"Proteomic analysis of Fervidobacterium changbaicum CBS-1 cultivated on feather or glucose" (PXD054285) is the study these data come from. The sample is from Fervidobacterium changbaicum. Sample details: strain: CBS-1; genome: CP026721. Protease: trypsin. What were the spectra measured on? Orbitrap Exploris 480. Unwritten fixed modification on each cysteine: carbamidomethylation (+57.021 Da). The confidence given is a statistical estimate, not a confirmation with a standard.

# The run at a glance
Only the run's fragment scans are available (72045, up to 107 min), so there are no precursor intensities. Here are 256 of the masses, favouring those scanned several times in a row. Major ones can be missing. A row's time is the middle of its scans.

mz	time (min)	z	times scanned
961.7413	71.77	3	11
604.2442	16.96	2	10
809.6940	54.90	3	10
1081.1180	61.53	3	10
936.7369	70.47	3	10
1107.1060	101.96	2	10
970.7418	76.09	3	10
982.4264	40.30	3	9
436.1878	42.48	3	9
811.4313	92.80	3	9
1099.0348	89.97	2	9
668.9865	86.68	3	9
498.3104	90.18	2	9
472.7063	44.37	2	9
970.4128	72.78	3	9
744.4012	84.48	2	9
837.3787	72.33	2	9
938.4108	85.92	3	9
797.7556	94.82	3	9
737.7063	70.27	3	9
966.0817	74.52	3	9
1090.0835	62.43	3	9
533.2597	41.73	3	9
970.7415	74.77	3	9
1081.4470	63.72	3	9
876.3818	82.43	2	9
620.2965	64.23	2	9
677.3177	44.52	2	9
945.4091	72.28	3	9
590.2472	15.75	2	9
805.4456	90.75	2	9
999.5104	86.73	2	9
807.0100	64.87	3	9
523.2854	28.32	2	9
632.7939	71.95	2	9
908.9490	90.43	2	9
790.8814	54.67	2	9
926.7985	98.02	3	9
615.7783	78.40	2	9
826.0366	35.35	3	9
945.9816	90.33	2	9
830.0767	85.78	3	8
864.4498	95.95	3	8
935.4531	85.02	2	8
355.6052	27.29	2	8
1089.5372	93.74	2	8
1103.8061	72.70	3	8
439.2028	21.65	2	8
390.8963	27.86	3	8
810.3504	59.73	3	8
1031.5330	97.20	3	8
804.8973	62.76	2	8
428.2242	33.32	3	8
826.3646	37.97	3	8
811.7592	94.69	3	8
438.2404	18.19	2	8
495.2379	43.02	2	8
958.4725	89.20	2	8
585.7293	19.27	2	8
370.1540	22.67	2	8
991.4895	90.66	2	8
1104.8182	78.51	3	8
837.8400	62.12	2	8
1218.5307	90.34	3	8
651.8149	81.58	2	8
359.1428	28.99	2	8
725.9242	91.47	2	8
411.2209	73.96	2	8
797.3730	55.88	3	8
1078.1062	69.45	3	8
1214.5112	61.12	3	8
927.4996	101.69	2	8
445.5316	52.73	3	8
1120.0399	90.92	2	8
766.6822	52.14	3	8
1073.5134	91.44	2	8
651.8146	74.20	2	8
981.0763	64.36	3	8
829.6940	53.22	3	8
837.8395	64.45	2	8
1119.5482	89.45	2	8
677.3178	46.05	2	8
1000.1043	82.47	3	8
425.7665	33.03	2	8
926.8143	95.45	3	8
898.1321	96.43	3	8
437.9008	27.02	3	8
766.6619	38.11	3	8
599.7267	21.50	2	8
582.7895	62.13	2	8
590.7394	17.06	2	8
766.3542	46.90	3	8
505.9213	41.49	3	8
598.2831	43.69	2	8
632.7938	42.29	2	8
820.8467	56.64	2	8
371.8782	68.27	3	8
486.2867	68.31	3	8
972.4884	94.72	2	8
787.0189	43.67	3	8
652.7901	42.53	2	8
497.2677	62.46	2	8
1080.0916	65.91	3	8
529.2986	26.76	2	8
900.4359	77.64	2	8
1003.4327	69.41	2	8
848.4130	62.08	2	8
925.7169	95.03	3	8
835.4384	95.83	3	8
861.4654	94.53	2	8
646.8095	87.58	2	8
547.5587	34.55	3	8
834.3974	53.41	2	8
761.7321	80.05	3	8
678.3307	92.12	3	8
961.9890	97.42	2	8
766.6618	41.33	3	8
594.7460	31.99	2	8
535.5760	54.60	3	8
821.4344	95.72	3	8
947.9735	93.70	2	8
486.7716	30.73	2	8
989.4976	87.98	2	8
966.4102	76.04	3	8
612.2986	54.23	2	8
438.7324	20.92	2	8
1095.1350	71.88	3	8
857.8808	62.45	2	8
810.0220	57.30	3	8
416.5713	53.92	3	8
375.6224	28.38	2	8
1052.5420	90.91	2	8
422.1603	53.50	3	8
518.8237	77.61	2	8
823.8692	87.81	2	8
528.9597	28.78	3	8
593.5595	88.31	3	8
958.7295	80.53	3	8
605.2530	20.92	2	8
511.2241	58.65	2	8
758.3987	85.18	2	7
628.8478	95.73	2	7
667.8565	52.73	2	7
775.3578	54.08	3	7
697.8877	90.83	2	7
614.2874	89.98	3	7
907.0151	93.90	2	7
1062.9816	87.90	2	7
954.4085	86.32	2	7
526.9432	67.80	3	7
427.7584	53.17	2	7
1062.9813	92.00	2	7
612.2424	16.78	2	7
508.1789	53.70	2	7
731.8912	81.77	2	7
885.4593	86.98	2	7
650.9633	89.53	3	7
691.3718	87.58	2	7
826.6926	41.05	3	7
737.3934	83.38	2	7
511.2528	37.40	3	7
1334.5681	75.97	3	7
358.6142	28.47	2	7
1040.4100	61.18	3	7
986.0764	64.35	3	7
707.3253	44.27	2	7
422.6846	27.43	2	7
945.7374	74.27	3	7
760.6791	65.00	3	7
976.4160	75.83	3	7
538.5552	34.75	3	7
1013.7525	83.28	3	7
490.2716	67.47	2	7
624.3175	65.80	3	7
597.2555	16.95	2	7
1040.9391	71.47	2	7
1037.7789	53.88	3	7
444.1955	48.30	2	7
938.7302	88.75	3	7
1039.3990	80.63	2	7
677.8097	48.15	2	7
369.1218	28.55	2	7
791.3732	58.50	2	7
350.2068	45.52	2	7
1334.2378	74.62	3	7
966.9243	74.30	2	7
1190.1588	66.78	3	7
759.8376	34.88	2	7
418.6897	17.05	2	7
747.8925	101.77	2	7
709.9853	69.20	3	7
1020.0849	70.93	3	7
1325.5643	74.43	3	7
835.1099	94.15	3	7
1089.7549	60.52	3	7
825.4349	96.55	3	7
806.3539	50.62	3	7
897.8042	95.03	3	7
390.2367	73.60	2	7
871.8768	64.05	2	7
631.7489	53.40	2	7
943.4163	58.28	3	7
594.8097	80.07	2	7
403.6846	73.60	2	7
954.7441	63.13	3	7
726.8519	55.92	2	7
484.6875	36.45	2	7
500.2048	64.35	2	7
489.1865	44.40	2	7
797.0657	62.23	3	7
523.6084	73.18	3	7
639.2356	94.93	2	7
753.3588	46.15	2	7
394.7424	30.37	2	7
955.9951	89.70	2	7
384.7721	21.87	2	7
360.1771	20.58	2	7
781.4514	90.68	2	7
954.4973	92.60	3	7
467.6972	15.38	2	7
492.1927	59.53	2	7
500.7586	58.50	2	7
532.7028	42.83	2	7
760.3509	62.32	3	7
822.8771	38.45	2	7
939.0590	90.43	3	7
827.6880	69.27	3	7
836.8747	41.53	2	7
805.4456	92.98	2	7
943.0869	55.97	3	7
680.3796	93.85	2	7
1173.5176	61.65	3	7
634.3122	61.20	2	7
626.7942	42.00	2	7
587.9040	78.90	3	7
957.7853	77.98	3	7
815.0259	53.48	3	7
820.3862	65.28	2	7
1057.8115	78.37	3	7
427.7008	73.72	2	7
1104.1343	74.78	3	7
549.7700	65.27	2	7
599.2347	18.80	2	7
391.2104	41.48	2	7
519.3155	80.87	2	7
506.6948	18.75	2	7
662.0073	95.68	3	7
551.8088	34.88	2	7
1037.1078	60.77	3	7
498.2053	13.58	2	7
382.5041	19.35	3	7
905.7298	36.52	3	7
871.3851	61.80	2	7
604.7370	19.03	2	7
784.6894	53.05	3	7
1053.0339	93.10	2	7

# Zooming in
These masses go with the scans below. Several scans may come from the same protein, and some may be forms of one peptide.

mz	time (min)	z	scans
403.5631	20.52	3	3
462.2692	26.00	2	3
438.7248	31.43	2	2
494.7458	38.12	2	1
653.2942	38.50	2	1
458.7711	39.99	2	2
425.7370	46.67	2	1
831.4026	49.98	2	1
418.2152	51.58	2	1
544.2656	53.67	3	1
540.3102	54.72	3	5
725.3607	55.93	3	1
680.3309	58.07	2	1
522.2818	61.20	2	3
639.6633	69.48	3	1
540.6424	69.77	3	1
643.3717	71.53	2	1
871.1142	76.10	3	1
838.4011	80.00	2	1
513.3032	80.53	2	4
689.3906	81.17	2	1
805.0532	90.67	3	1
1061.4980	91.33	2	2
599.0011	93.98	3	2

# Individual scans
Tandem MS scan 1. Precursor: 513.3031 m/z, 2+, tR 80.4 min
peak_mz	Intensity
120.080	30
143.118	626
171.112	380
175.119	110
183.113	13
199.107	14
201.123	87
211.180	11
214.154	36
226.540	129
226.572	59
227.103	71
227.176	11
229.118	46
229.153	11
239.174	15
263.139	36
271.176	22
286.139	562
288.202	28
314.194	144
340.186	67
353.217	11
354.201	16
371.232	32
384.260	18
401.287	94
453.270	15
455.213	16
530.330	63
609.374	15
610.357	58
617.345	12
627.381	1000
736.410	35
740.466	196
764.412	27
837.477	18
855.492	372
Best hit: GLDLPEIIR
ID confidence: almost certain
Next best: none
Source protein: Reverse gyrase (rgy, A0ABX5QV74)
Fragment annotation: {"y5": 627.381, "a2": 143.118, "b3": 286.139, "b2": 171.112, "y7": 855.492, "y6": 740.466, "y5^2": 314.194, "y1": 175.119, "y3": 401.287, "int. LD-CO": 201.123, "int. PE": 227.103, "int. LPE": 340.186, "y4": 530.330, "y5-NH3": 610.357, "int. LD": 229.118, "y2": 288.202, "y2-NH3": 271.176, "y3-NH3": 384.260, "y7-H2O": 837.477, "int. DLPE": 455.213, "int. LPEI": 453.270, "y5-H2O": 609.374, "int. PE-CO": 199.107, "int. II": 227.176}

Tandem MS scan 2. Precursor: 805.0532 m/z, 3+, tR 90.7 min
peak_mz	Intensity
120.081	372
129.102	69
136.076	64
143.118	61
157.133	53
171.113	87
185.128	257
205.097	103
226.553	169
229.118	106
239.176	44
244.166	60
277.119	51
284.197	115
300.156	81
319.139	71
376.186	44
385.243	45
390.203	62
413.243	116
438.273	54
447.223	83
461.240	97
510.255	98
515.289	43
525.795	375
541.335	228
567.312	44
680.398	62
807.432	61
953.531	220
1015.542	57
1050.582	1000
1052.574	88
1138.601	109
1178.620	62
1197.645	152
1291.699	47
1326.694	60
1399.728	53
Best hit: FGITSESYENFSEEILEKYK
ID confidence: highly likely
Next best: none
Source protein: Reverse gyrase (rgy, A0ABX5QV74)
Fragment annotation: {"imm(F)": 120.081, "y9": 1138.601, "b2": 205.097, "y1-H2O": 129.102, "imm(Y)": 136.076, "y5": 680.398, "y3": 438.273, "y11": 1399.728, "y4": 567.312}
Probably mixed in: IAVEFPPSIDPLSPK (2+), giving b2 185.128, y2 244.166, b3 284.197, b4 413.243, y5 541.335, y9 953.531, y10 1050.582, y11 1197.645, y12 1326.694

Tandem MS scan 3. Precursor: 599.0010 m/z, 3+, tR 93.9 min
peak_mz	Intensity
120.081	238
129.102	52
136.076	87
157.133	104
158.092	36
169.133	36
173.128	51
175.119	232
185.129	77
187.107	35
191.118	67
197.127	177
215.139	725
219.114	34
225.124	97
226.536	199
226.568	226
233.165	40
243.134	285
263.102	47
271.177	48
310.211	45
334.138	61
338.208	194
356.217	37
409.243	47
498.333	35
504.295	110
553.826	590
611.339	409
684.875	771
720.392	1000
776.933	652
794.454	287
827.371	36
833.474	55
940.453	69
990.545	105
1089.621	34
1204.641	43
Best hit: ELLAFDVGRPVFYLR
ID confidence: almost certain
Next best: none
Source protein: Reverse gyrase (rgy, A0ABX5QV74)
Fragment annotation: {"y12^2": 720.392, "y11^2": 684.875, "a2": 215.139, "y13^2": 776.933, "y9^2": 553.826, "y10^2": 611.339, "y6": 794.454, "b2": 243.134, "imm(F)": 120.081, "y1": 175.119, "b3-H2O": 338.208, "int. PV": 197.127, "y8^2": 504.295, "y8-NH3": 990.545, "int. LA-CO": 157.133, "b2-H2O": 225.124, "imm(Y)": 136.076, "int. LA": 185.129, "int. AF-CO": 191.118, "int. AFD": 334.138, "y14^2": 833.474, "y2-NH3": 271.177, "b4-H2O": 409.243, "int. FD": 263.102, "y10-NH3": 1204.641, "b3": 356.217, "int. PV-CO": 169.133, "y1-NH3": 158.092, "y9-NH3": 1089.621, "int. AF": 219.114}

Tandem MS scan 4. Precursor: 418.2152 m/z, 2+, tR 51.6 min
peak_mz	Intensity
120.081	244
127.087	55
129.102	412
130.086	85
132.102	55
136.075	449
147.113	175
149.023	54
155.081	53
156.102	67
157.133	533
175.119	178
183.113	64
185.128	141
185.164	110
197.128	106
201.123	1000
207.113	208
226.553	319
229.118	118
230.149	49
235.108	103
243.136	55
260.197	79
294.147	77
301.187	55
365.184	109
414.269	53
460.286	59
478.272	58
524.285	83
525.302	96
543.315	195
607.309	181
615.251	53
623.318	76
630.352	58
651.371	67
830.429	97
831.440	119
Best hit: DIELAM(+15.99)K
ID confidence: almost certain
Next best: none
Source protein: Reverse gyrase (rgy, A0ABX5QV74)
Fragment annotation: {"a2": 201.123, "y1-H2O": 129.102, "y5-CH4SO": 543.315, "y5": 607.309, "y1": 147.113, "b2": 229.118, "y3": 365.184, "y1-NH3": 130.086, "y2": 294.147, "y4": 478.272, "y3-CH4SO": 301.187, "y4-CH4SO": 414.269, "y2-CH4SO": 230.149}

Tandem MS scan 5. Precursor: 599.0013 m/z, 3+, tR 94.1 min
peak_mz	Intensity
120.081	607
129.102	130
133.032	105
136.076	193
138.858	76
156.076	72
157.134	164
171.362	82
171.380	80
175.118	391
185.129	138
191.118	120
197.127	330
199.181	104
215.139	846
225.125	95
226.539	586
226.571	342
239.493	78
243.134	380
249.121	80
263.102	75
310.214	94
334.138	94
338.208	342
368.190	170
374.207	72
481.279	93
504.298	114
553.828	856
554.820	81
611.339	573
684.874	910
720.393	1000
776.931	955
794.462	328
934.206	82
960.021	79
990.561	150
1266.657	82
Same precursor as scan 3 and at about the same time. The peaks in common include that scan's y1, y6, y8^2, y9^2, y10^2, y11^2, y12^2 and y13^2.
Best hit: ELLAFDVGRPVFYLR
ID confidence: almost certain
Next best: none
Source protein: Reverse gyrase (rgy, A0ABX5QV74)
Fragment annotation: {"y12^2": 720.393, "y13^2": 776.931, "y11^2": 684.874, "y9^2": 553.828, "a2": 215.139, "imm(F)": 120.081, "y10^2": 611.339, "y1": 175.118, "b2": 243.134, "b3-H2O": 338.208, "int. PV": 197.127, "y6": 794.462, "imm(Y)": 136.076, "int. LA-CO": 157.134, "y8-NH3": 990.561, "int. LA": 185.129, "y8^2": 504.298, "b2-H2O": 225.125, "int. AFD": 334.138, "int. FD": 263.102}

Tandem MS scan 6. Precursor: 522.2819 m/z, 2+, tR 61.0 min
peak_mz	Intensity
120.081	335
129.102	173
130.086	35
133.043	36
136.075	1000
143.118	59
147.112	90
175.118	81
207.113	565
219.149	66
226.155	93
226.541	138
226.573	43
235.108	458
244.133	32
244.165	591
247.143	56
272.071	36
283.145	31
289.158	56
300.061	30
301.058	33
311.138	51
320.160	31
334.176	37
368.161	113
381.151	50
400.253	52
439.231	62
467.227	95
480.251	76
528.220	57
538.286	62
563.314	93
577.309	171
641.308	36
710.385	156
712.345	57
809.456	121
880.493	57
Best hit: YAVFYGVPK
ID confidence: almost certain
Next best: none
Source protein: Reverse gyrase (rgy, A0ABX5QV74)
Fragment annotation: {"imm(Y)": 136.075, "y2": 244.165, "a2": 207.113, "b2": 235.108, "imm(F)": 120.081, "y1-H2O": 129.102, "y6": 710.385, "y7": 809.456, "int. FYG": 368.161, "int. VFYG": 467.227, "y5": 563.314, "y2-H2O": 226.155, "y1": 147.112, "int. VF-CO": 219.149, "y8": 880.493, "int. VF": 247.143, "y4": 400.253, "int. FY": 311.138, "b3": 334.176, "y1-NH3": 130.086, "int. FY-CO": 283.145, "int. YGV": 320.160}

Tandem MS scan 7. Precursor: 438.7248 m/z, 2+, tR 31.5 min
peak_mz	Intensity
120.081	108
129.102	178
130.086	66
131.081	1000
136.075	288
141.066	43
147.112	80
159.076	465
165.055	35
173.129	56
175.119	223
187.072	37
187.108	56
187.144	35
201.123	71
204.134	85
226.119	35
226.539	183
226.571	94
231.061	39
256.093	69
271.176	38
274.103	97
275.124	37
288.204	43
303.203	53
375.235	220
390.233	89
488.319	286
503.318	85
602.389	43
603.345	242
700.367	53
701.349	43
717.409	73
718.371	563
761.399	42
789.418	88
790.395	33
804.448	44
Best hit: SADDISLR
ID confidence: almost certain
Next best: none
Source protein: Reverse gyrase (rgy, A0ABX5QV74)
Fragment annotation: {"a2": 131.081, "y6": 718.371, "b2": 159.076, "y4": 488.319, "y5": 603.345, "y1": 175.119, "y3": 375.235, "b3": 274.103, "int. IS": 201.123, "b3-H2O": 256.093, "int. IS-CO": 173.129, "y6-H2O": 700.367, "b2-H2O": 141.066, "y2": 288.204, "y6-NH3": 701.349, "int. DD": 231.061, "y2-NH3": 271.176, "int. AD": 187.072}
Probably mixed in: ASDVLSVGK (2+), giving y1 147.112, y2 204.134, y3 303.203, y4 390.233, y5 503.318, y6 602.389, y7 717.409, y8 804.448

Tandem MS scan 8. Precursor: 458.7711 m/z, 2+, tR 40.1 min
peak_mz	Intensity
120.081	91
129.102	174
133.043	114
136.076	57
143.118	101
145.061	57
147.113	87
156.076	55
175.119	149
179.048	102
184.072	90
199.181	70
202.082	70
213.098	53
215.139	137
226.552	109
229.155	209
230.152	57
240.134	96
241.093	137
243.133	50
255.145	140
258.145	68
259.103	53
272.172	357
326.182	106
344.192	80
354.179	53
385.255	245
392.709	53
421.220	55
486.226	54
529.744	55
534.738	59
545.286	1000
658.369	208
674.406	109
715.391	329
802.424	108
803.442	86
Best hit: LESVLVEK
ID confidence: highly likely
Next best: none
Source protein: Reverse gyrase (rgy, A0ABX5QV74)
Fragment annotation: {"y1-H2O": 129.102, "a2": 215.139, "y6": 674.406, "y1": 147.113, "y7": 803.442, "y2-H2O": 258.145, "b2": 243.133}

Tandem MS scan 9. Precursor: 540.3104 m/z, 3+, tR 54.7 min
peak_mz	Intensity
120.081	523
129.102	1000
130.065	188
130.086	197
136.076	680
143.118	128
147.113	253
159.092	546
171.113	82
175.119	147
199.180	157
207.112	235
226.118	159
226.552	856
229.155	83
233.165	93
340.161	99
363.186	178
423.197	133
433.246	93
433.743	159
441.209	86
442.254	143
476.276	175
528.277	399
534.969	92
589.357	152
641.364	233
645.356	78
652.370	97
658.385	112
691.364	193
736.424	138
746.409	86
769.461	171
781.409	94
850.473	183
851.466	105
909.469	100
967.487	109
Best hit: LREEIKNFILSEK
ID confidence: almost certain
Next best: none
Source protein: Reverse gyrase (rgy, A0ABX5QV74)
Fragment annotation: {"y1-H2O": 129.102, "imm(F)": 120.081, "b4": 528.277, "y1": 147.113, "b5": 641.364, "y1-NH3": 130.086, "y7": 850.473, "y3": 363.186, "y4": 476.276, "b6": 769.461, "b7-NH3^2": 433.743, "y5": 589.357, "b7^2": 442.254, "y6": 736.424, "b7-H2O^2": 433.246}

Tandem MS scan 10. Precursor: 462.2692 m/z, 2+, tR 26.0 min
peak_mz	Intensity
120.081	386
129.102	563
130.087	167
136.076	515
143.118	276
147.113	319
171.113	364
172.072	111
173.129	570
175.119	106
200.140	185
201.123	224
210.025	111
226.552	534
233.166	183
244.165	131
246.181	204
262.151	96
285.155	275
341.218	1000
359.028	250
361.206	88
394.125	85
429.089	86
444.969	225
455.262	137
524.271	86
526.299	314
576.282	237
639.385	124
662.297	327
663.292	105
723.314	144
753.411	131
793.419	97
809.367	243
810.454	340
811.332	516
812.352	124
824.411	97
Best hit: LGNIANPPK
ID confidence: almost certain
Next best: none
Source protein: Reverse gyrase (rgy, A0ABX5QV74)
Fragment annotation: {"y3": 341.218, "y1-H2O": 129.102, "b2": 171.113, "y8": 810.454, "y1": 147.113, "y5": 526.299, "a2": 143.118, "b3": 285.155, "y1-NH3": 130.087, "y4": 455.262, "y2": 244.165, "y6": 639.385, "y8-NH3": 793.419}

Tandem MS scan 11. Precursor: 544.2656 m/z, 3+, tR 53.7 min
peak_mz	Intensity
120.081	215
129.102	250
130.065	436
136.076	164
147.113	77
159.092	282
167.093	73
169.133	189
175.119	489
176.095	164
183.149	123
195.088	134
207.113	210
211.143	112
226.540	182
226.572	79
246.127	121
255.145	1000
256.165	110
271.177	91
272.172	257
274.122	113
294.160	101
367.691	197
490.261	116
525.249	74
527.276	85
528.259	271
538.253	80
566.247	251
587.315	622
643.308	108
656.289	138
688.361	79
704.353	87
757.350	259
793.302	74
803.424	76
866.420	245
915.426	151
Best hit: DRELENWTPTVDR
ID confidence: almost certain
Next best: none
Source protein: Reverse gyrase (rgy, A0ABX5QV74)
Fragment annotation: {"y5": 587.315, "y1": 175.119, "imm(W)": 159.092, "b6": 757.350, "y4": 490.261, "b5": 643.308, "y5^2": 294.160, "y6": 688.361}

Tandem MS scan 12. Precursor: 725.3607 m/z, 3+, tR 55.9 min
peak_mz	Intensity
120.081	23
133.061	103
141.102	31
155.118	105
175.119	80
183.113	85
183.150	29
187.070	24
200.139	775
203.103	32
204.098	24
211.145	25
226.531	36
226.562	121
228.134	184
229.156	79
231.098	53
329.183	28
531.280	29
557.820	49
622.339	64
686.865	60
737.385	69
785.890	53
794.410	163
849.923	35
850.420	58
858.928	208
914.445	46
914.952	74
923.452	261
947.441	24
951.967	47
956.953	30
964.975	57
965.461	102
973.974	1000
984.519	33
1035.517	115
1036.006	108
Best hit: NITEENTEEINSLREQVR
ID confidence: almost certain
Next best: none
Source protein: Reverse gyrase (rgy, A0ABX5QV74)
Fragment annotation: {"y16^2": 973.974, "a2": 200.139, "y15^2": 923.452, "y14^2": 858.928, "b2": 228.134, "y13^2": 794.410, "y16-NH3^2": 965.461, "y1": 175.119, "y15-H2O^2 M+1": 914.952, "y12^2": 737.385, "y10^2": 622.339, "y11^2": 686.865, "y14-NH3^2": 850.420, "y16-H2O^2": 964.975, "y13-NH3^2": 785.890, "int. TE": 231.098, "y9^2": 557.820, "y15-H2O^2": 914.445, "y14-H2O^2": 849.923, "y8-NH3": 984.519, "int. TE-CO": 203.103, "b3": 329.183}

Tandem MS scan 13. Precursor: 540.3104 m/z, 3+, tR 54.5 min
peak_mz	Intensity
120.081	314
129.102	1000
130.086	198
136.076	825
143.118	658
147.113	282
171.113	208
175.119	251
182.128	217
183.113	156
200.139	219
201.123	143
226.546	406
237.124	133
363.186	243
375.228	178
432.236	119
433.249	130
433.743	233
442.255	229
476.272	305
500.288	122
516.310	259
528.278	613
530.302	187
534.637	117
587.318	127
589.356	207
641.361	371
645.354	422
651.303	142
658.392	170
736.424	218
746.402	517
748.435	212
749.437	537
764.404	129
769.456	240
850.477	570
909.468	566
Same precursor as scan 9 and at about the same time. The peaks in common include that scan's b5, b6, b7^2, y1, y3, y4, y5 and y6.
Best hit: LREEIKNFILSEK
ID confidence: almost certain
Next best: none
Source protein: Reverse gyrase (rgy, A0ABX5QV74)
Fragment annotation: {"y1-H2O": 129.102, "b4": 528.278, "b5": 641.361, "imm(F)": 120.081, "y4": 476.272, "y1": 147.113, "y3": 363.186, "b6": 769.456, "b7-NH3^2": 433.743, "b7^2": 442.255, "y6": 736.424, "y5": 589.356, "y1-NH3": 130.086, "b7-H2O^2": 433.249, "parent-NH3^3": 534.637}
Probably mixed in: GIYTEIVER (2+), giving b2 171.113, y1 175.119, y4 516.310, y5 645.354, y6 746.402, y7 909.468

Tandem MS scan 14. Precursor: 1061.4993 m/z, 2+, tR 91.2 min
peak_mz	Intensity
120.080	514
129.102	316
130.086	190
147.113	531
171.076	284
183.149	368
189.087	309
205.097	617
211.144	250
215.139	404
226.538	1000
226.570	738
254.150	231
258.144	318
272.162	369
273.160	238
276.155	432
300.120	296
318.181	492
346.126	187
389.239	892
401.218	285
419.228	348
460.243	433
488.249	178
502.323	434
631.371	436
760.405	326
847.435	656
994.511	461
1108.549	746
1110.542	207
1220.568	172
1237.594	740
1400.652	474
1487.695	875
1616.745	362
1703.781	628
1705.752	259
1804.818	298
Compared with scan 2, this peptide measures about 291.15 Da lighter. The peaks in common include scan 2's b2. Moved by the same mass: that scan's y4 to 276.155 (y2 here), y5 to 389.239 (y3 here), y9 to 847.435 (y7 here).
Best hit: FGITSESYENFSEEILEK
ID confidence: almost certain
Next best: none
Source protein: Reverse gyrase (rgy, A0ABX5QV74)
Fragment annotation: {"y3": 389.239, "y12": 1487.695, "y9": 1108.549, "y10": 1237.594, "y7": 847.435, "y14": 1703.781, "b2": 205.097, "y1": 147.113, "imm(F)": 120.080, "b3": 318.181, "y11": 1400.652, "y8": 994.511, "y5": 631.371, "y4": 502.323, "y2": 276.155, "int. IT": 215.139, "int. GIT": 272.162, "y13": 1616.745, "b4": 419.228, "y6": 760.405, "y2-H2O": 258.144, "y1-H2O": 129.102, "int. TS": 189.087, "y15": 1804.818, "b4-H2O": 401.218, "int. TS-H2O": 171.076, "int. GIT-H2O": 254.150, "y1-NH3": 130.086, "int. SEE": 346.126, "b5-H2O": 488.249, "y10-NH3": 1220.568}

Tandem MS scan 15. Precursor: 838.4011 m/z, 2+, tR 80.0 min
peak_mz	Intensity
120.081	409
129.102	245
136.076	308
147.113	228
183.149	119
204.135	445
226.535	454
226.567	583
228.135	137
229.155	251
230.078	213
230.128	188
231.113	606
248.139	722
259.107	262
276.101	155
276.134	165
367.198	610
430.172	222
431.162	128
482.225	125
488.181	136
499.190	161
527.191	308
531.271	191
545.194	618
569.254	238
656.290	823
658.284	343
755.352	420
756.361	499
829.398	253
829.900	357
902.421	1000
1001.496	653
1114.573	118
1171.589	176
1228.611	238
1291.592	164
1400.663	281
Best hit: QFGDGGLVFVSSDYGK
ID confidence: almost certain
Next best: none
Source protein: Reverse gyrase (rgy, A0ABX5QV74)
Fragment annotation: {"y8": 902.421, "y6": 656.290, "a2": 248.139, "y9": 1001.496, "b6-NH3": 545.194, "y3": 367.198, "b8-H2O": 756.361, "y2": 204.135, "y7": 755.352, "imm(F)": 120.081, "parent-NH3^2": 829.900, "b7-NH3": 658.284, "imm(Y)": 136.076, "y14": 1400.663, "b2-NH3": 259.107, "parent-H2O^2": 829.398, "y1-H2O": 129.102, "y5": 569.254, "y12": 1228.611, "y1": 147.113, "b4-H2O": 430.172, "int. GDG": 230.078, "y11": 1171.589, "b2": 276.134, "b13-H2O": 1291.592, "int. GGL": 228.135, "b5-NH3": 488.181, "b4-NH3": 431.162, "y4": 482.225, "y10": 1114.573}

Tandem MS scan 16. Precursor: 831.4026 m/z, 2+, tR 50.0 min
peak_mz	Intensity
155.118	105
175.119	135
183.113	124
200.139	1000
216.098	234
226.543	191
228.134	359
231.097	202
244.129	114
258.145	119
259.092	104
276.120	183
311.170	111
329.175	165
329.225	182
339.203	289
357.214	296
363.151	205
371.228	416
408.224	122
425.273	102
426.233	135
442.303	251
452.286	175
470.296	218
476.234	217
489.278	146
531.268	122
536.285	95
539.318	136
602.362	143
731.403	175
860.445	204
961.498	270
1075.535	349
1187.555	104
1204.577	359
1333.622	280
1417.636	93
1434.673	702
Best hit: NITEENTEEINSLR
ID confidence: almost certain
Next best: none
Source protein: Reverse gyrase (rgy, A0ABX5QV74)
Fragment annotation: {"a2": 200.139, "y12": 1434.673, "y10": 1204.577, "b2": 228.134, "y9": 1075.535, "y11": 1333.622, "y8": 961.498, "int. NT": 216.098, "y7": 860.445, "int. TE": 231.097, "y6": 731.403, "y4": 489.278, "y5": 602.362, "y1": 175.119, "b3-H2O": 311.170, "int. EE": 259.092, "y10-NH3": 1187.555, "y12-NH3": 1417.636}

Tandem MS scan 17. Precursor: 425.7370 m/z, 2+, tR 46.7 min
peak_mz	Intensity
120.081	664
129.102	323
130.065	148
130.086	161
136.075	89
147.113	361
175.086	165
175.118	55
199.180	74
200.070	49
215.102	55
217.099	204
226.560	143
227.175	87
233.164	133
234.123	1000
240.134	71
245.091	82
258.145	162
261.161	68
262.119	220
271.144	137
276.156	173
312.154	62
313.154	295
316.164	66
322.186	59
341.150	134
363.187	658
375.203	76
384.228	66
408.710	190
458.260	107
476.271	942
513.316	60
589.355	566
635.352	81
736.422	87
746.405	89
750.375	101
Compared with scan 9, this peptide measures about 768.45 Da lighter. Shared peaks include scan 9's y1, y3, y4, y5 and y6.
Best hit: NFILSEK
ID confidence: almost certain
Next best: none
Source protein: Reverse gyrase (rgy, A0ABX5QV74)
Fragment annotation: {"a2": 234.123, "y4": 476.271, "imm(F)": 120.081, "y3": 363.187, "y5": 589.355, "y1": 147.113, "y1-H2O": 129.102, "b2": 262.119, "y2": 276.156, "y2-H2O": 258.145, "y1-NH3": 130.086, "int. FI-CO": 233.164, "y4-H2O": 458.260, "int. IL": 227.175, "y6": 736.422, "b2-NH3": 245.091, "b3": 375.203, "int. IL-CO": 199.180, "int. FI": 261.161}

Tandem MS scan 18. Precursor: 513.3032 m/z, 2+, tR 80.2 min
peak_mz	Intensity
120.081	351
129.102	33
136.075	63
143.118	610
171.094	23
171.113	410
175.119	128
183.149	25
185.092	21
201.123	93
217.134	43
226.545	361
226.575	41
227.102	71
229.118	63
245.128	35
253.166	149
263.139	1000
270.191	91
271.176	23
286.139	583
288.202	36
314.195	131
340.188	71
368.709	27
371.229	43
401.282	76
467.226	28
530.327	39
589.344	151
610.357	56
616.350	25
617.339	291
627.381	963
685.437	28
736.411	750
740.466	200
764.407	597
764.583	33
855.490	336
The same precursor as scan 1 and at about the same time. Recurring here: that scan's y1, y2, y3, y4, y5, y5^2, y6 and y7.
Best hit: GLDLPEIIR
ID confidence: almost certain
Next best: none
Source protein: Reverse gyrase (rgy, A0ABX5QV74)
Fragment annotation: {"y5": 627.381, "a2": 143.118, "b3": 286.139, "b2": 171.113, "y7": 855.490, "y6": 740.466, "y5^2": 314.195, "y1": 175.119, "int. LD-CO": 201.123, "y2-H2O": 270.191, "y3": 401.282, "int. PE": 227.102, "int. LPE": 340.188, "int. LD": 229.118, "y5-NH3": 610.357, "y4": 530.327, "y2": 288.202, "y2-NH3": 271.176}

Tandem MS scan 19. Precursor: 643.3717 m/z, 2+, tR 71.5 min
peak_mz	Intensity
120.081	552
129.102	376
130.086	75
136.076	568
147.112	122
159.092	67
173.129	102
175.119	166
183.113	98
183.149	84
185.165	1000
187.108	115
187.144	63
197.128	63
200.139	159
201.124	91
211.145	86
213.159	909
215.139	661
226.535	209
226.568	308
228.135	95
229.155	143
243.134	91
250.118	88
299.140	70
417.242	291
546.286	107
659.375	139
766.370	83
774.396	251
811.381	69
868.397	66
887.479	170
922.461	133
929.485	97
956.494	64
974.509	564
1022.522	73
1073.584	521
Best hit: IVVSLDLEGNVK
ID confidence: almost certain
Next best: none
Source protein: Reverse gyrase (rgy, A0ABX5QV74)
Fragment annotation: {"a2": 185.165, "b2": 213.159, "int. LE-CO": 215.139, "y9": 974.509, "y10": 1073.584, "y1-H2O": 129.102, "y4": 417.242, "y7": 774.396, "y8": 887.479, "y2-NH3": 229.155, "y6": 659.375, "y1": 147.112, "int. VS": 187.108, "y5": 546.286, "int. SL-CO": 173.129, "int. SL-H2O": 183.113, "int. LE": 243.134, "int. SL": 201.124, "y1-NH3": 130.086, "y9-H2O": 956.494}

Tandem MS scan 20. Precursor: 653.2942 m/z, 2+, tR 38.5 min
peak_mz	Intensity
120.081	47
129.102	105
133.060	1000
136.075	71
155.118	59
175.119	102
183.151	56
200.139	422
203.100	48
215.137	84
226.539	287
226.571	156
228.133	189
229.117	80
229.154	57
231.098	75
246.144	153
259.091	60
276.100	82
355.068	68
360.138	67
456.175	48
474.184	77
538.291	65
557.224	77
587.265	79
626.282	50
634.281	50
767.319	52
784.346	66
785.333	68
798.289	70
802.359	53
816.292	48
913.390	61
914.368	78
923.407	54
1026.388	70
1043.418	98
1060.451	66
Against scan 16, this peptide measures about 356.22 Da lighter. Recurring here: scan 16's b2. Moved by the same mass: that scan's y4 to 133.060 (y1 here), y5 to 246.144 (y2 here).
Best hit: NITEENTEEIN
ID confidence: almost certain
Next best: none
Source protein: Reverse gyrase (rgy, A0ABX5QV74)
Fragment annotation: {"y1": 133.060, "a2": 200.139, "b2": 228.133, "y2": 246.144, "b9-NH3": 1043.418, "int. IT": 215.137, "y2-NH3": 229.117, "b5": 587.265, "b8-NH3": 914.368, "int. TEEN": 474.184, "int. TE": 231.098, "b7-NH3": 785.333, "int. TEE": 360.138, "b7-H2O": 784.346, "b9": 1060.451, "b8-H2O": 913.390, "int. EE": 259.091, "b7": 802.359}

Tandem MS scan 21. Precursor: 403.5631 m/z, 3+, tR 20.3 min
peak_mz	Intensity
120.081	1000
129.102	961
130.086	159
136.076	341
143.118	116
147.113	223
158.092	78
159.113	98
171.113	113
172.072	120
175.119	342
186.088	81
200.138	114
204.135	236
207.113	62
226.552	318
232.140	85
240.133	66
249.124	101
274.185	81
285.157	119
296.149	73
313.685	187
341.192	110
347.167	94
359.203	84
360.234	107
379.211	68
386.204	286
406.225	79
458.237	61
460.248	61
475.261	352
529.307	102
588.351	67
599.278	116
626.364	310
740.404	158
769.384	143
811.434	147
Compared with scan 10, the neutral mass is about 285.14 Da heavier. Recurring here: that scan's b2 and b3. Shifted by that mass: that scan's y2 to 529.307 (y4 here), y3 to 626.364 (y5 here), y4 to 740.404 (y6 here), y5 to 811.434 (y7 here).
Best hit: LGNIANPPKER
ID confidence: almost certain
Next best: none
Source protein: Reverse gyrase (rgy, A0ABX5QV74)
Fragment annotation: {"y1": 175.119, "y5": 626.364, "y5^2": 313.685, "y6": 740.404, "y7": 811.434, "b3": 285.157, "a2": 143.118, "b2": 171.113, "y4": 529.307, "y7^2": 406.225, "y1-NH3": 158.092}

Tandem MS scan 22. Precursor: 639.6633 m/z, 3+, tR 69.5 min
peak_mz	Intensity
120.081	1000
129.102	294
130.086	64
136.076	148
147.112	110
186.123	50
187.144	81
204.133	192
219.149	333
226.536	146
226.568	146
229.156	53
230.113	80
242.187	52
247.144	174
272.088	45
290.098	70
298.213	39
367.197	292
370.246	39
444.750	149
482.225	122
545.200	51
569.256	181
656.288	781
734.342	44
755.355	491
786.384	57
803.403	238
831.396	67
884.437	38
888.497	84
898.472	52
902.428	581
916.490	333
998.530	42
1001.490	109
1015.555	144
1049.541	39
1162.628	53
Relative to scan 15, the neutral mass is about 241.18 Da heavier. The peaks in common include that scan's y2, y3, y4, y5, y6, y7, y8 and y9.
Best hit: IKQFGDGGLVFVSSDYGK
ID confidence: almost certain
Next best: none
Source protein: Reverse gyrase (rgy, A0ABX5QV74)
Fragment annotation: {"imm(F)": 120.081, "y6": 656.288, "y8": 902.428, "y7": 755.355, "b9": 916.490, "int. VF-CO": 219.149, "y1-H2O": 129.102, "y3": 367.197, "b8": 803.403, "y2": 204.133, "y5": 569.256, "int. VF": 247.144, "imm(Y)": 136.076, "b10": 1015.555, "y4": 482.225, "y1": 147.112, "y9": 1001.490, "a9": 888.497, "int. SSD": 290.098, "y1-NH3": 130.086, "b8-NH3": 786.384, "b11": 1162.628, "b2": 242.187, "b9-H2O": 898.472, "y2-H2O": 186.123, "int. SSD-H2O": 272.088, "b10-NH3": 998.530, "b3": 370.246}

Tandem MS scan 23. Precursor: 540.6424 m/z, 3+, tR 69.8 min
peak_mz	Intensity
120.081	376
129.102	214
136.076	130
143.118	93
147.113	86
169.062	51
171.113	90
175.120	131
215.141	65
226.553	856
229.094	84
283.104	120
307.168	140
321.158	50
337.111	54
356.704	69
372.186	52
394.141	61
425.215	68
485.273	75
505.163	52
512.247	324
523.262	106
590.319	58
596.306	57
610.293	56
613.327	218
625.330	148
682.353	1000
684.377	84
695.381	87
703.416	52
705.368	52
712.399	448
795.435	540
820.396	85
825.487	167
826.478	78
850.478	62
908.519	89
Best hit: NKEIQVLIGISSYR
ID confidence: almost certain
Next best: none
Source protein: Reverse gyrase (rgy, A0ABX5QV74)
Fragment annotation: {"y6": 682.353, "y7": 795.435, "b6": 712.399, "y4": 512.247, "b5": 613.327, "b7": 825.487, "y5": 625.330, "b5^2": 307.168, "y1": 175.120, "imm(Y)": 136.076, "int. IG-CO": 143.118, "int. IG": 171.113, "y8": 908.519, "b6-NH3": 695.381, "b4": 485.273, "b6^2": 356.704, "y3": 425.215, "b5-NH3": 596.306, "b3": 372.186, "y2-NH3": 321.158}

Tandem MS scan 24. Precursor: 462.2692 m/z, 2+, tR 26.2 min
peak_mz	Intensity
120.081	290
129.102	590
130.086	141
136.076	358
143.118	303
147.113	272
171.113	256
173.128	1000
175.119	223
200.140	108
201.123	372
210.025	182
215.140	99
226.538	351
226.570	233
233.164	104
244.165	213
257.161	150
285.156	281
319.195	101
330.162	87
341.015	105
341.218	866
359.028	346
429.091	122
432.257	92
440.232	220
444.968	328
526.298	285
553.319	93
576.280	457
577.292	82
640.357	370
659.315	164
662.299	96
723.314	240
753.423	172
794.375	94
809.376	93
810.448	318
Same precursor as scan 10 and at about the same time. Recurring here: scan 10's b2, b3, y1, y2, y3, y5 and y8.
Best hit: LGNIANPPK
ID confidence: almost certain
Next best: none
Source protein: Reverse gyrase (rgy, A0ABX5QV74)
Fragment annotation: {"y3": 341.218, "y1-H2O": 129.102, "y8": 810.448, "a2": 143.118, "y5": 526.298, "b3": 285.156, "y1": 147.113, "b2": 171.113, "y2": 244.165, "y7": 753.423, "a3": 257.161, "y1-NH3": 130.086}

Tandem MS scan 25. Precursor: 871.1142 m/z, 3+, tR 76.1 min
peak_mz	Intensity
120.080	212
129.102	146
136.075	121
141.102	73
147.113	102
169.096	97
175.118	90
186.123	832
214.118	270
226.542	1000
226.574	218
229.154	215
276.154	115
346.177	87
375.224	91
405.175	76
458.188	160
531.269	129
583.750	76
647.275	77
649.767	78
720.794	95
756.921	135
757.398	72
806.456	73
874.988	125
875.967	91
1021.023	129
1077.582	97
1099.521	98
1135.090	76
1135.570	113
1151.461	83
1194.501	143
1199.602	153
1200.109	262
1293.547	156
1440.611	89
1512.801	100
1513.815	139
Best hit: NVEDIYEHVGPDQAKLESVLVEK
ID confidence: highly likely
Next best: none
Source protein: Reverse gyrase (rgy, A0ABX5QV74)
Fragment annotation: {"a2": 186.123, "b2": 214.118, "y21^2 M+1": 1200.109, "b4": 458.188, "y21^2": 1199.602, "y1-H2O": 129.102, "y14 M+1": 1513.815, "y14^2": 756.921, "y18^2": 1021.023, "y16^2": 874.988, "imm(Y)": 136.075, "y2": 276.154, "y1": 147.113, "y14": 1512.801, "b9": 1099.521, "y19^2": 1077.582, "y3": 375.224, "y20^2": 1135.090, "y15^2": 806.456}

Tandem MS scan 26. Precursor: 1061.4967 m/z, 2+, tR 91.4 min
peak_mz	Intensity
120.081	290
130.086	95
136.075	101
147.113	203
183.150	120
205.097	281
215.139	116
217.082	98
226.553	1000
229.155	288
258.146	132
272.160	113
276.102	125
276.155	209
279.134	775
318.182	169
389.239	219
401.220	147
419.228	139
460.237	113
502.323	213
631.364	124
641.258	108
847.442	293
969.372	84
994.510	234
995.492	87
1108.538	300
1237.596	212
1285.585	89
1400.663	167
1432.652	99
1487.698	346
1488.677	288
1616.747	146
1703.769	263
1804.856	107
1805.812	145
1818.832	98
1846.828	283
Same precursor as scan 14 and at about the same time. Recurring here: scan 14's y7, y8, y9, y10, y11, y12, y13 and y14.
Best hit: FGITSESYENFSEEILEK
ID confidence: almost certain
Next best: none
Source protein: Reverse gyrase (rgy, A0ABX5QV74)
Fragment annotation: {"y12": 1487.698, "y9": 1108.538, "y7": 847.442, "imm(F)": 120.081, "b16": 1846.828, "b2": 205.097, "y14": 1703.769, "y8": 994.510, "y3": 389.239, "y4": 502.323, "y10": 1237.596, "y2": 276.155, "y1": 147.113, "b3": 318.182, "y11": 1400.663, "b4-H2O": 401.220, "y13": 1616.747, "b4": 419.228, "y2-H2O": 258.146, "y5": 631.364, "int. IT": 215.139, "int. GIT": 272.160, "imm(Y)": 136.075, "int. SE": 217.082, "y1-NH3": 130.086}

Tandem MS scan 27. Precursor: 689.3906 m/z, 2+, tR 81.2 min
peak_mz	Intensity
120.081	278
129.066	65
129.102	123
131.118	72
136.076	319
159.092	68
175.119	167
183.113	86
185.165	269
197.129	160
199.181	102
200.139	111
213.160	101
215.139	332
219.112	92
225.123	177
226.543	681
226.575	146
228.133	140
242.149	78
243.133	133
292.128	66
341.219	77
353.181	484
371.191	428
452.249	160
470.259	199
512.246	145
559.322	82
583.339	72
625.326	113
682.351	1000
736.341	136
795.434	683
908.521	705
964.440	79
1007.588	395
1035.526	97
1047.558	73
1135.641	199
Relative to scan 23, the neutral mass is about 242.14 Da lighter. Shared peaks include scan 23's y1, y4, y5, y6, y7 and y8. Shifted by that mass: scan 23's b4 to 243.133 (b2 here), b5 to 371.191 (b3 here), b6 to 470.259 (b4 here), b7 to 583.339 (b5 here).
Best hit: EIQVLIGISSYR
ID confidence: almost certain
Next best: none
Source protein: Reverse gyrase (rgy, A0ABX5QV74)
Fragment annotation: {"y6": 682.351, "y8": 908.521, "y7": 795.434, "b3-H2O": 353.181, "b3": 371.191, "y9": 1007.588, "a2": 215.139, "imm(Y)": 136.076, "int. VL-CO": 185.165, "b4": 470.259, "y10": 1135.641, "b2-H2O": 225.123, "y1": 175.119, "b4-H2O": 452.249, "y4": 512.246, "int. QV": 228.133, "b2": 243.133, "y5": 625.326, "int. QV-CO": 200.139, "int. VL": 213.160, "y10-H2O^2": 559.322, "int. IQ": 242.149, "int. IQV": 341.219, "b5": 583.339}

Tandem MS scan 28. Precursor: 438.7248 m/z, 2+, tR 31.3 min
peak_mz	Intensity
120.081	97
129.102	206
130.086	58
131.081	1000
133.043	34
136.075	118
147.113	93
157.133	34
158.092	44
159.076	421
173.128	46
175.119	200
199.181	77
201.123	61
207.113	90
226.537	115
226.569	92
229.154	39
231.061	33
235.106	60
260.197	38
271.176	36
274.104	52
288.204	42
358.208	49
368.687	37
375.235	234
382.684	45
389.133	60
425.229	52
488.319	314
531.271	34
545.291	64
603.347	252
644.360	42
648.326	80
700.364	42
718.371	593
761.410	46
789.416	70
Same precursor as scan 7 and at about the same time. Shared peaks include that scan's b2, b3, y1, y2, y3, y4, y5 and y6.
Best hit: SADDISLR
ID confidence: almost certain
Next best: none
Source protein: Reverse gyrase (rgy, A0ABX5QV74)
Fragment annotation: {"a2": 131.081, "y6": 718.371, "b2": 159.076, "y4": 488.319, "y5": 603.347, "y3": 375.235, "y1": 175.119, "y7": 789.416, "int. IS": 201.123, "b4": 389.133, "b3": 274.104, "y3-NH3": 358.208, "int. IS-CO": 173.128, "y1-NH3": 158.092, "y2": 288.204, "y6-H2O": 700.364, "y2-NH3": 271.176, "int. DD": 231.061}

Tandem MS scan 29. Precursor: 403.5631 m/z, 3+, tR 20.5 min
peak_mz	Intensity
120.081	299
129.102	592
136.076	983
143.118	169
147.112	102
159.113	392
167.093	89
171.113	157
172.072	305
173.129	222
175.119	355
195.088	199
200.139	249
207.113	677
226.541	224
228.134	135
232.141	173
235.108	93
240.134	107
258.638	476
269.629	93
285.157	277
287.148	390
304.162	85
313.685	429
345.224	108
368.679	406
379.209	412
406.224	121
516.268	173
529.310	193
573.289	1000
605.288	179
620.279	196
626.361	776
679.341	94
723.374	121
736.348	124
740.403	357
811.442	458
The same precursor as scan 21 and at about the same time. The peaks in common include that scan's b3, y1, y4, y5, y5^2, y6, y7 and y7^2.
Best hit: LGNIANPPKER
ID confidence: almost certain
Next best: none
Source protein: Reverse gyrase (rgy, A0ABX5QV74)
Fragment annotation: {"y5": 626.361, "y7": 811.442, "y5^2": 313.685, "y6": 740.403, "y1": 175.119, "b3": 285.157, "y4": 529.310, "a2": 143.118, "b2": 171.113, "y7^2": 406.224, "y6-NH3": 723.374, "y2": 304.162}

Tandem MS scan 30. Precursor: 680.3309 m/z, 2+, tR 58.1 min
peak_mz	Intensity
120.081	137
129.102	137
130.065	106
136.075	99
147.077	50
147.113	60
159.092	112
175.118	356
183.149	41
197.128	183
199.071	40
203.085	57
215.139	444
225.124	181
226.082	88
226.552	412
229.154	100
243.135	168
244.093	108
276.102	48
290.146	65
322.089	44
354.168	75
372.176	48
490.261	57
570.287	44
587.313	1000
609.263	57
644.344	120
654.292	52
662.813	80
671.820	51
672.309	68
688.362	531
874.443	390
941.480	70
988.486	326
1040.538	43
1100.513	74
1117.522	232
Relative to scan 11, this peptide measures about 271.13 Da lighter. Recurring here: scan 11's y1, y4, y5 and y6. Shifted by that mass: that scan's b5 to 372.176 (b3 here).
Best hit: ELENWTPTVDR
ID confidence: almost certain
Next best: none
Source protein: Reverse gyrase (rgy, A0ABX5QV74)
Fragment annotation: {"y5": 587.313, "y6": 688.362, "a2": 215.139, "y7": 874.443, "y1": 175.118, "y8": 988.486, "y9": 1117.522, "b2-H2O": 225.124, "b2": 243.135, "imm(W)": 159.092, "int. EN": 244.093, "int. EN-H2O": 226.082, "b3-H2O": 354.168, "y9-NH3": 1100.513, "y2": 290.146, "y4": 490.261, "b5-H2O": 654.292, "parent-NH3^2": 671.820, "b3": 372.176, "y5-NH3": 570.287}

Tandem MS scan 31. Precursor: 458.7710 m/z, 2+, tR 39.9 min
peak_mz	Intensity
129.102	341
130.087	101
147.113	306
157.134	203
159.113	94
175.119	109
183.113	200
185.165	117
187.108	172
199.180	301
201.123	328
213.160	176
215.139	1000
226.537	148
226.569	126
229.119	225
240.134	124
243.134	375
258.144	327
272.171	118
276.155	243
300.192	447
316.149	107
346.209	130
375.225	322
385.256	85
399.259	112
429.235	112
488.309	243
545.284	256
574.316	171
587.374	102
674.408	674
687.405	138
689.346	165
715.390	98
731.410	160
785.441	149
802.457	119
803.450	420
The same precursor as scan 8 and at about the same time. Shared peaks include that scan's b2, y1, y6 and y7.
Best hit: LESVLVEK
ID confidence: almost certain
Next best: none
Source protein: Reverse gyrase (rgy, A0ABX5QV74)
Fragment annotation: {"a2": 215.139, "y6": 674.408, "int. SVL": 300.192, "y7": 803.450, "b2": 243.134, "y1-H2O": 129.102, "int. VE-CO": 201.123, "y2-H2O": 258.144, "y3": 375.225, "y1": 147.113, "y4": 488.309, "y2": 276.155, "int. VE": 229.119, "int. VL": 213.160, "int. SV": 187.108, "y7-H2O": 785.441, "int. VL-CO": 185.165, "int. SVLV": 399.259, "b4": 429.235, "int. ESV": 316.149, "y5": 587.374, "y1-NH3": 130.087, "int. SV-CO": 159.113}

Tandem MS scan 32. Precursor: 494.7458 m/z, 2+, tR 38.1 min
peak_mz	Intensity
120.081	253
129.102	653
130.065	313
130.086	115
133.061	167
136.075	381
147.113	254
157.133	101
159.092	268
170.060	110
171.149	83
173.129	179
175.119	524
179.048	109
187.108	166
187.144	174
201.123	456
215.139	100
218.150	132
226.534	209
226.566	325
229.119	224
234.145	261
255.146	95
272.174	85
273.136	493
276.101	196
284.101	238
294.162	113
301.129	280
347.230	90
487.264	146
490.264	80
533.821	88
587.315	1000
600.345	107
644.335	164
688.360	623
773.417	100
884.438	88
Relative to scan 30, the neutral mass is about 371.17 Da lighter. Shared peaks include that scan's y1, y4, y5 and y6.
Best hit: NWTPTVDR
ID confidence: almost certain
Next best: none
Source protein: Reverse gyrase (rgy, A0ABX5QV74)
Fragment annotation: {"y5": 587.315, "y6": 688.360, "y1": 175.119, "a2": 273.136, "b2": 301.129, "imm(W)": 159.092, "b2-NH3": 284.101, "y5^2": 294.162, "y4": 490.264}

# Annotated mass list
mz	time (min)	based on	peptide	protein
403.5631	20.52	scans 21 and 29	LGNIANPPKER	rgy
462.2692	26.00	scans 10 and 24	LGNIANPPK	rgy
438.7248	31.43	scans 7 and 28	SADDISLR	rgy
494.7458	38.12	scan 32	NWTPTVDR	rgy
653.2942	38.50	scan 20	NITEENTEEIN	rgy
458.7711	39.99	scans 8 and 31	LESVLVEK	rgy
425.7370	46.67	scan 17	NFILSEK	rgy
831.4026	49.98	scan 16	NITEENTEEINSLR	rgy
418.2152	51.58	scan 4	DIELAM(+15.99)K	rgy
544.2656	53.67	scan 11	DRELENWTPTVDR	rgy
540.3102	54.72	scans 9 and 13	LREEIKNFILSEK	rgy
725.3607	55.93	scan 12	NITEENTEEINSLREQVR	rgy
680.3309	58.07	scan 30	ELENWTPTVDR	rgy
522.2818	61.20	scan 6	YAVFYGVPK	rgy
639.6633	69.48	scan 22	IKQFGDGGLVFVSSDYGK	rgy
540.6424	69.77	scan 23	NKEIQVLIGISSYR	rgy
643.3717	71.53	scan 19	IVVSLDLEGNVK	rgy
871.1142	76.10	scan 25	NVEDIYEHVGPDQAKLESVLVEK	rgy
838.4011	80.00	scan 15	QFGDGGLVFVSSDYGK	rgy
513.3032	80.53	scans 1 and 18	GLDLPEIIR	rgy
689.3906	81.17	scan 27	EIQVLIGISSYR	rgy
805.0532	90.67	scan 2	FGITSESYENFSEEILEKYK	rgy
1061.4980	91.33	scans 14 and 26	FGITSESYENFSEEILEK	rgy
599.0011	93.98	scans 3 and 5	ELLAFDVGRPVFYLR	rgy

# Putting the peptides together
- Scans 1, 2, 3, 4, 5, 6, 7, 8, 9, 10, 11, 12, 13, 14, 15, 16, 17, 18, 19, 20, 21, 22, 23, 24, 25, 26, 27, 28, 29, 30, 31 and 32: 24 peptides of Reverse gyrase (rgy, A0ABX5QV74). These scans cover residues 226-232, 239-256, 285-340, 353-386, 392-421, 437-449, 457-467, 471-483 and 490-497 of its 1140 residues.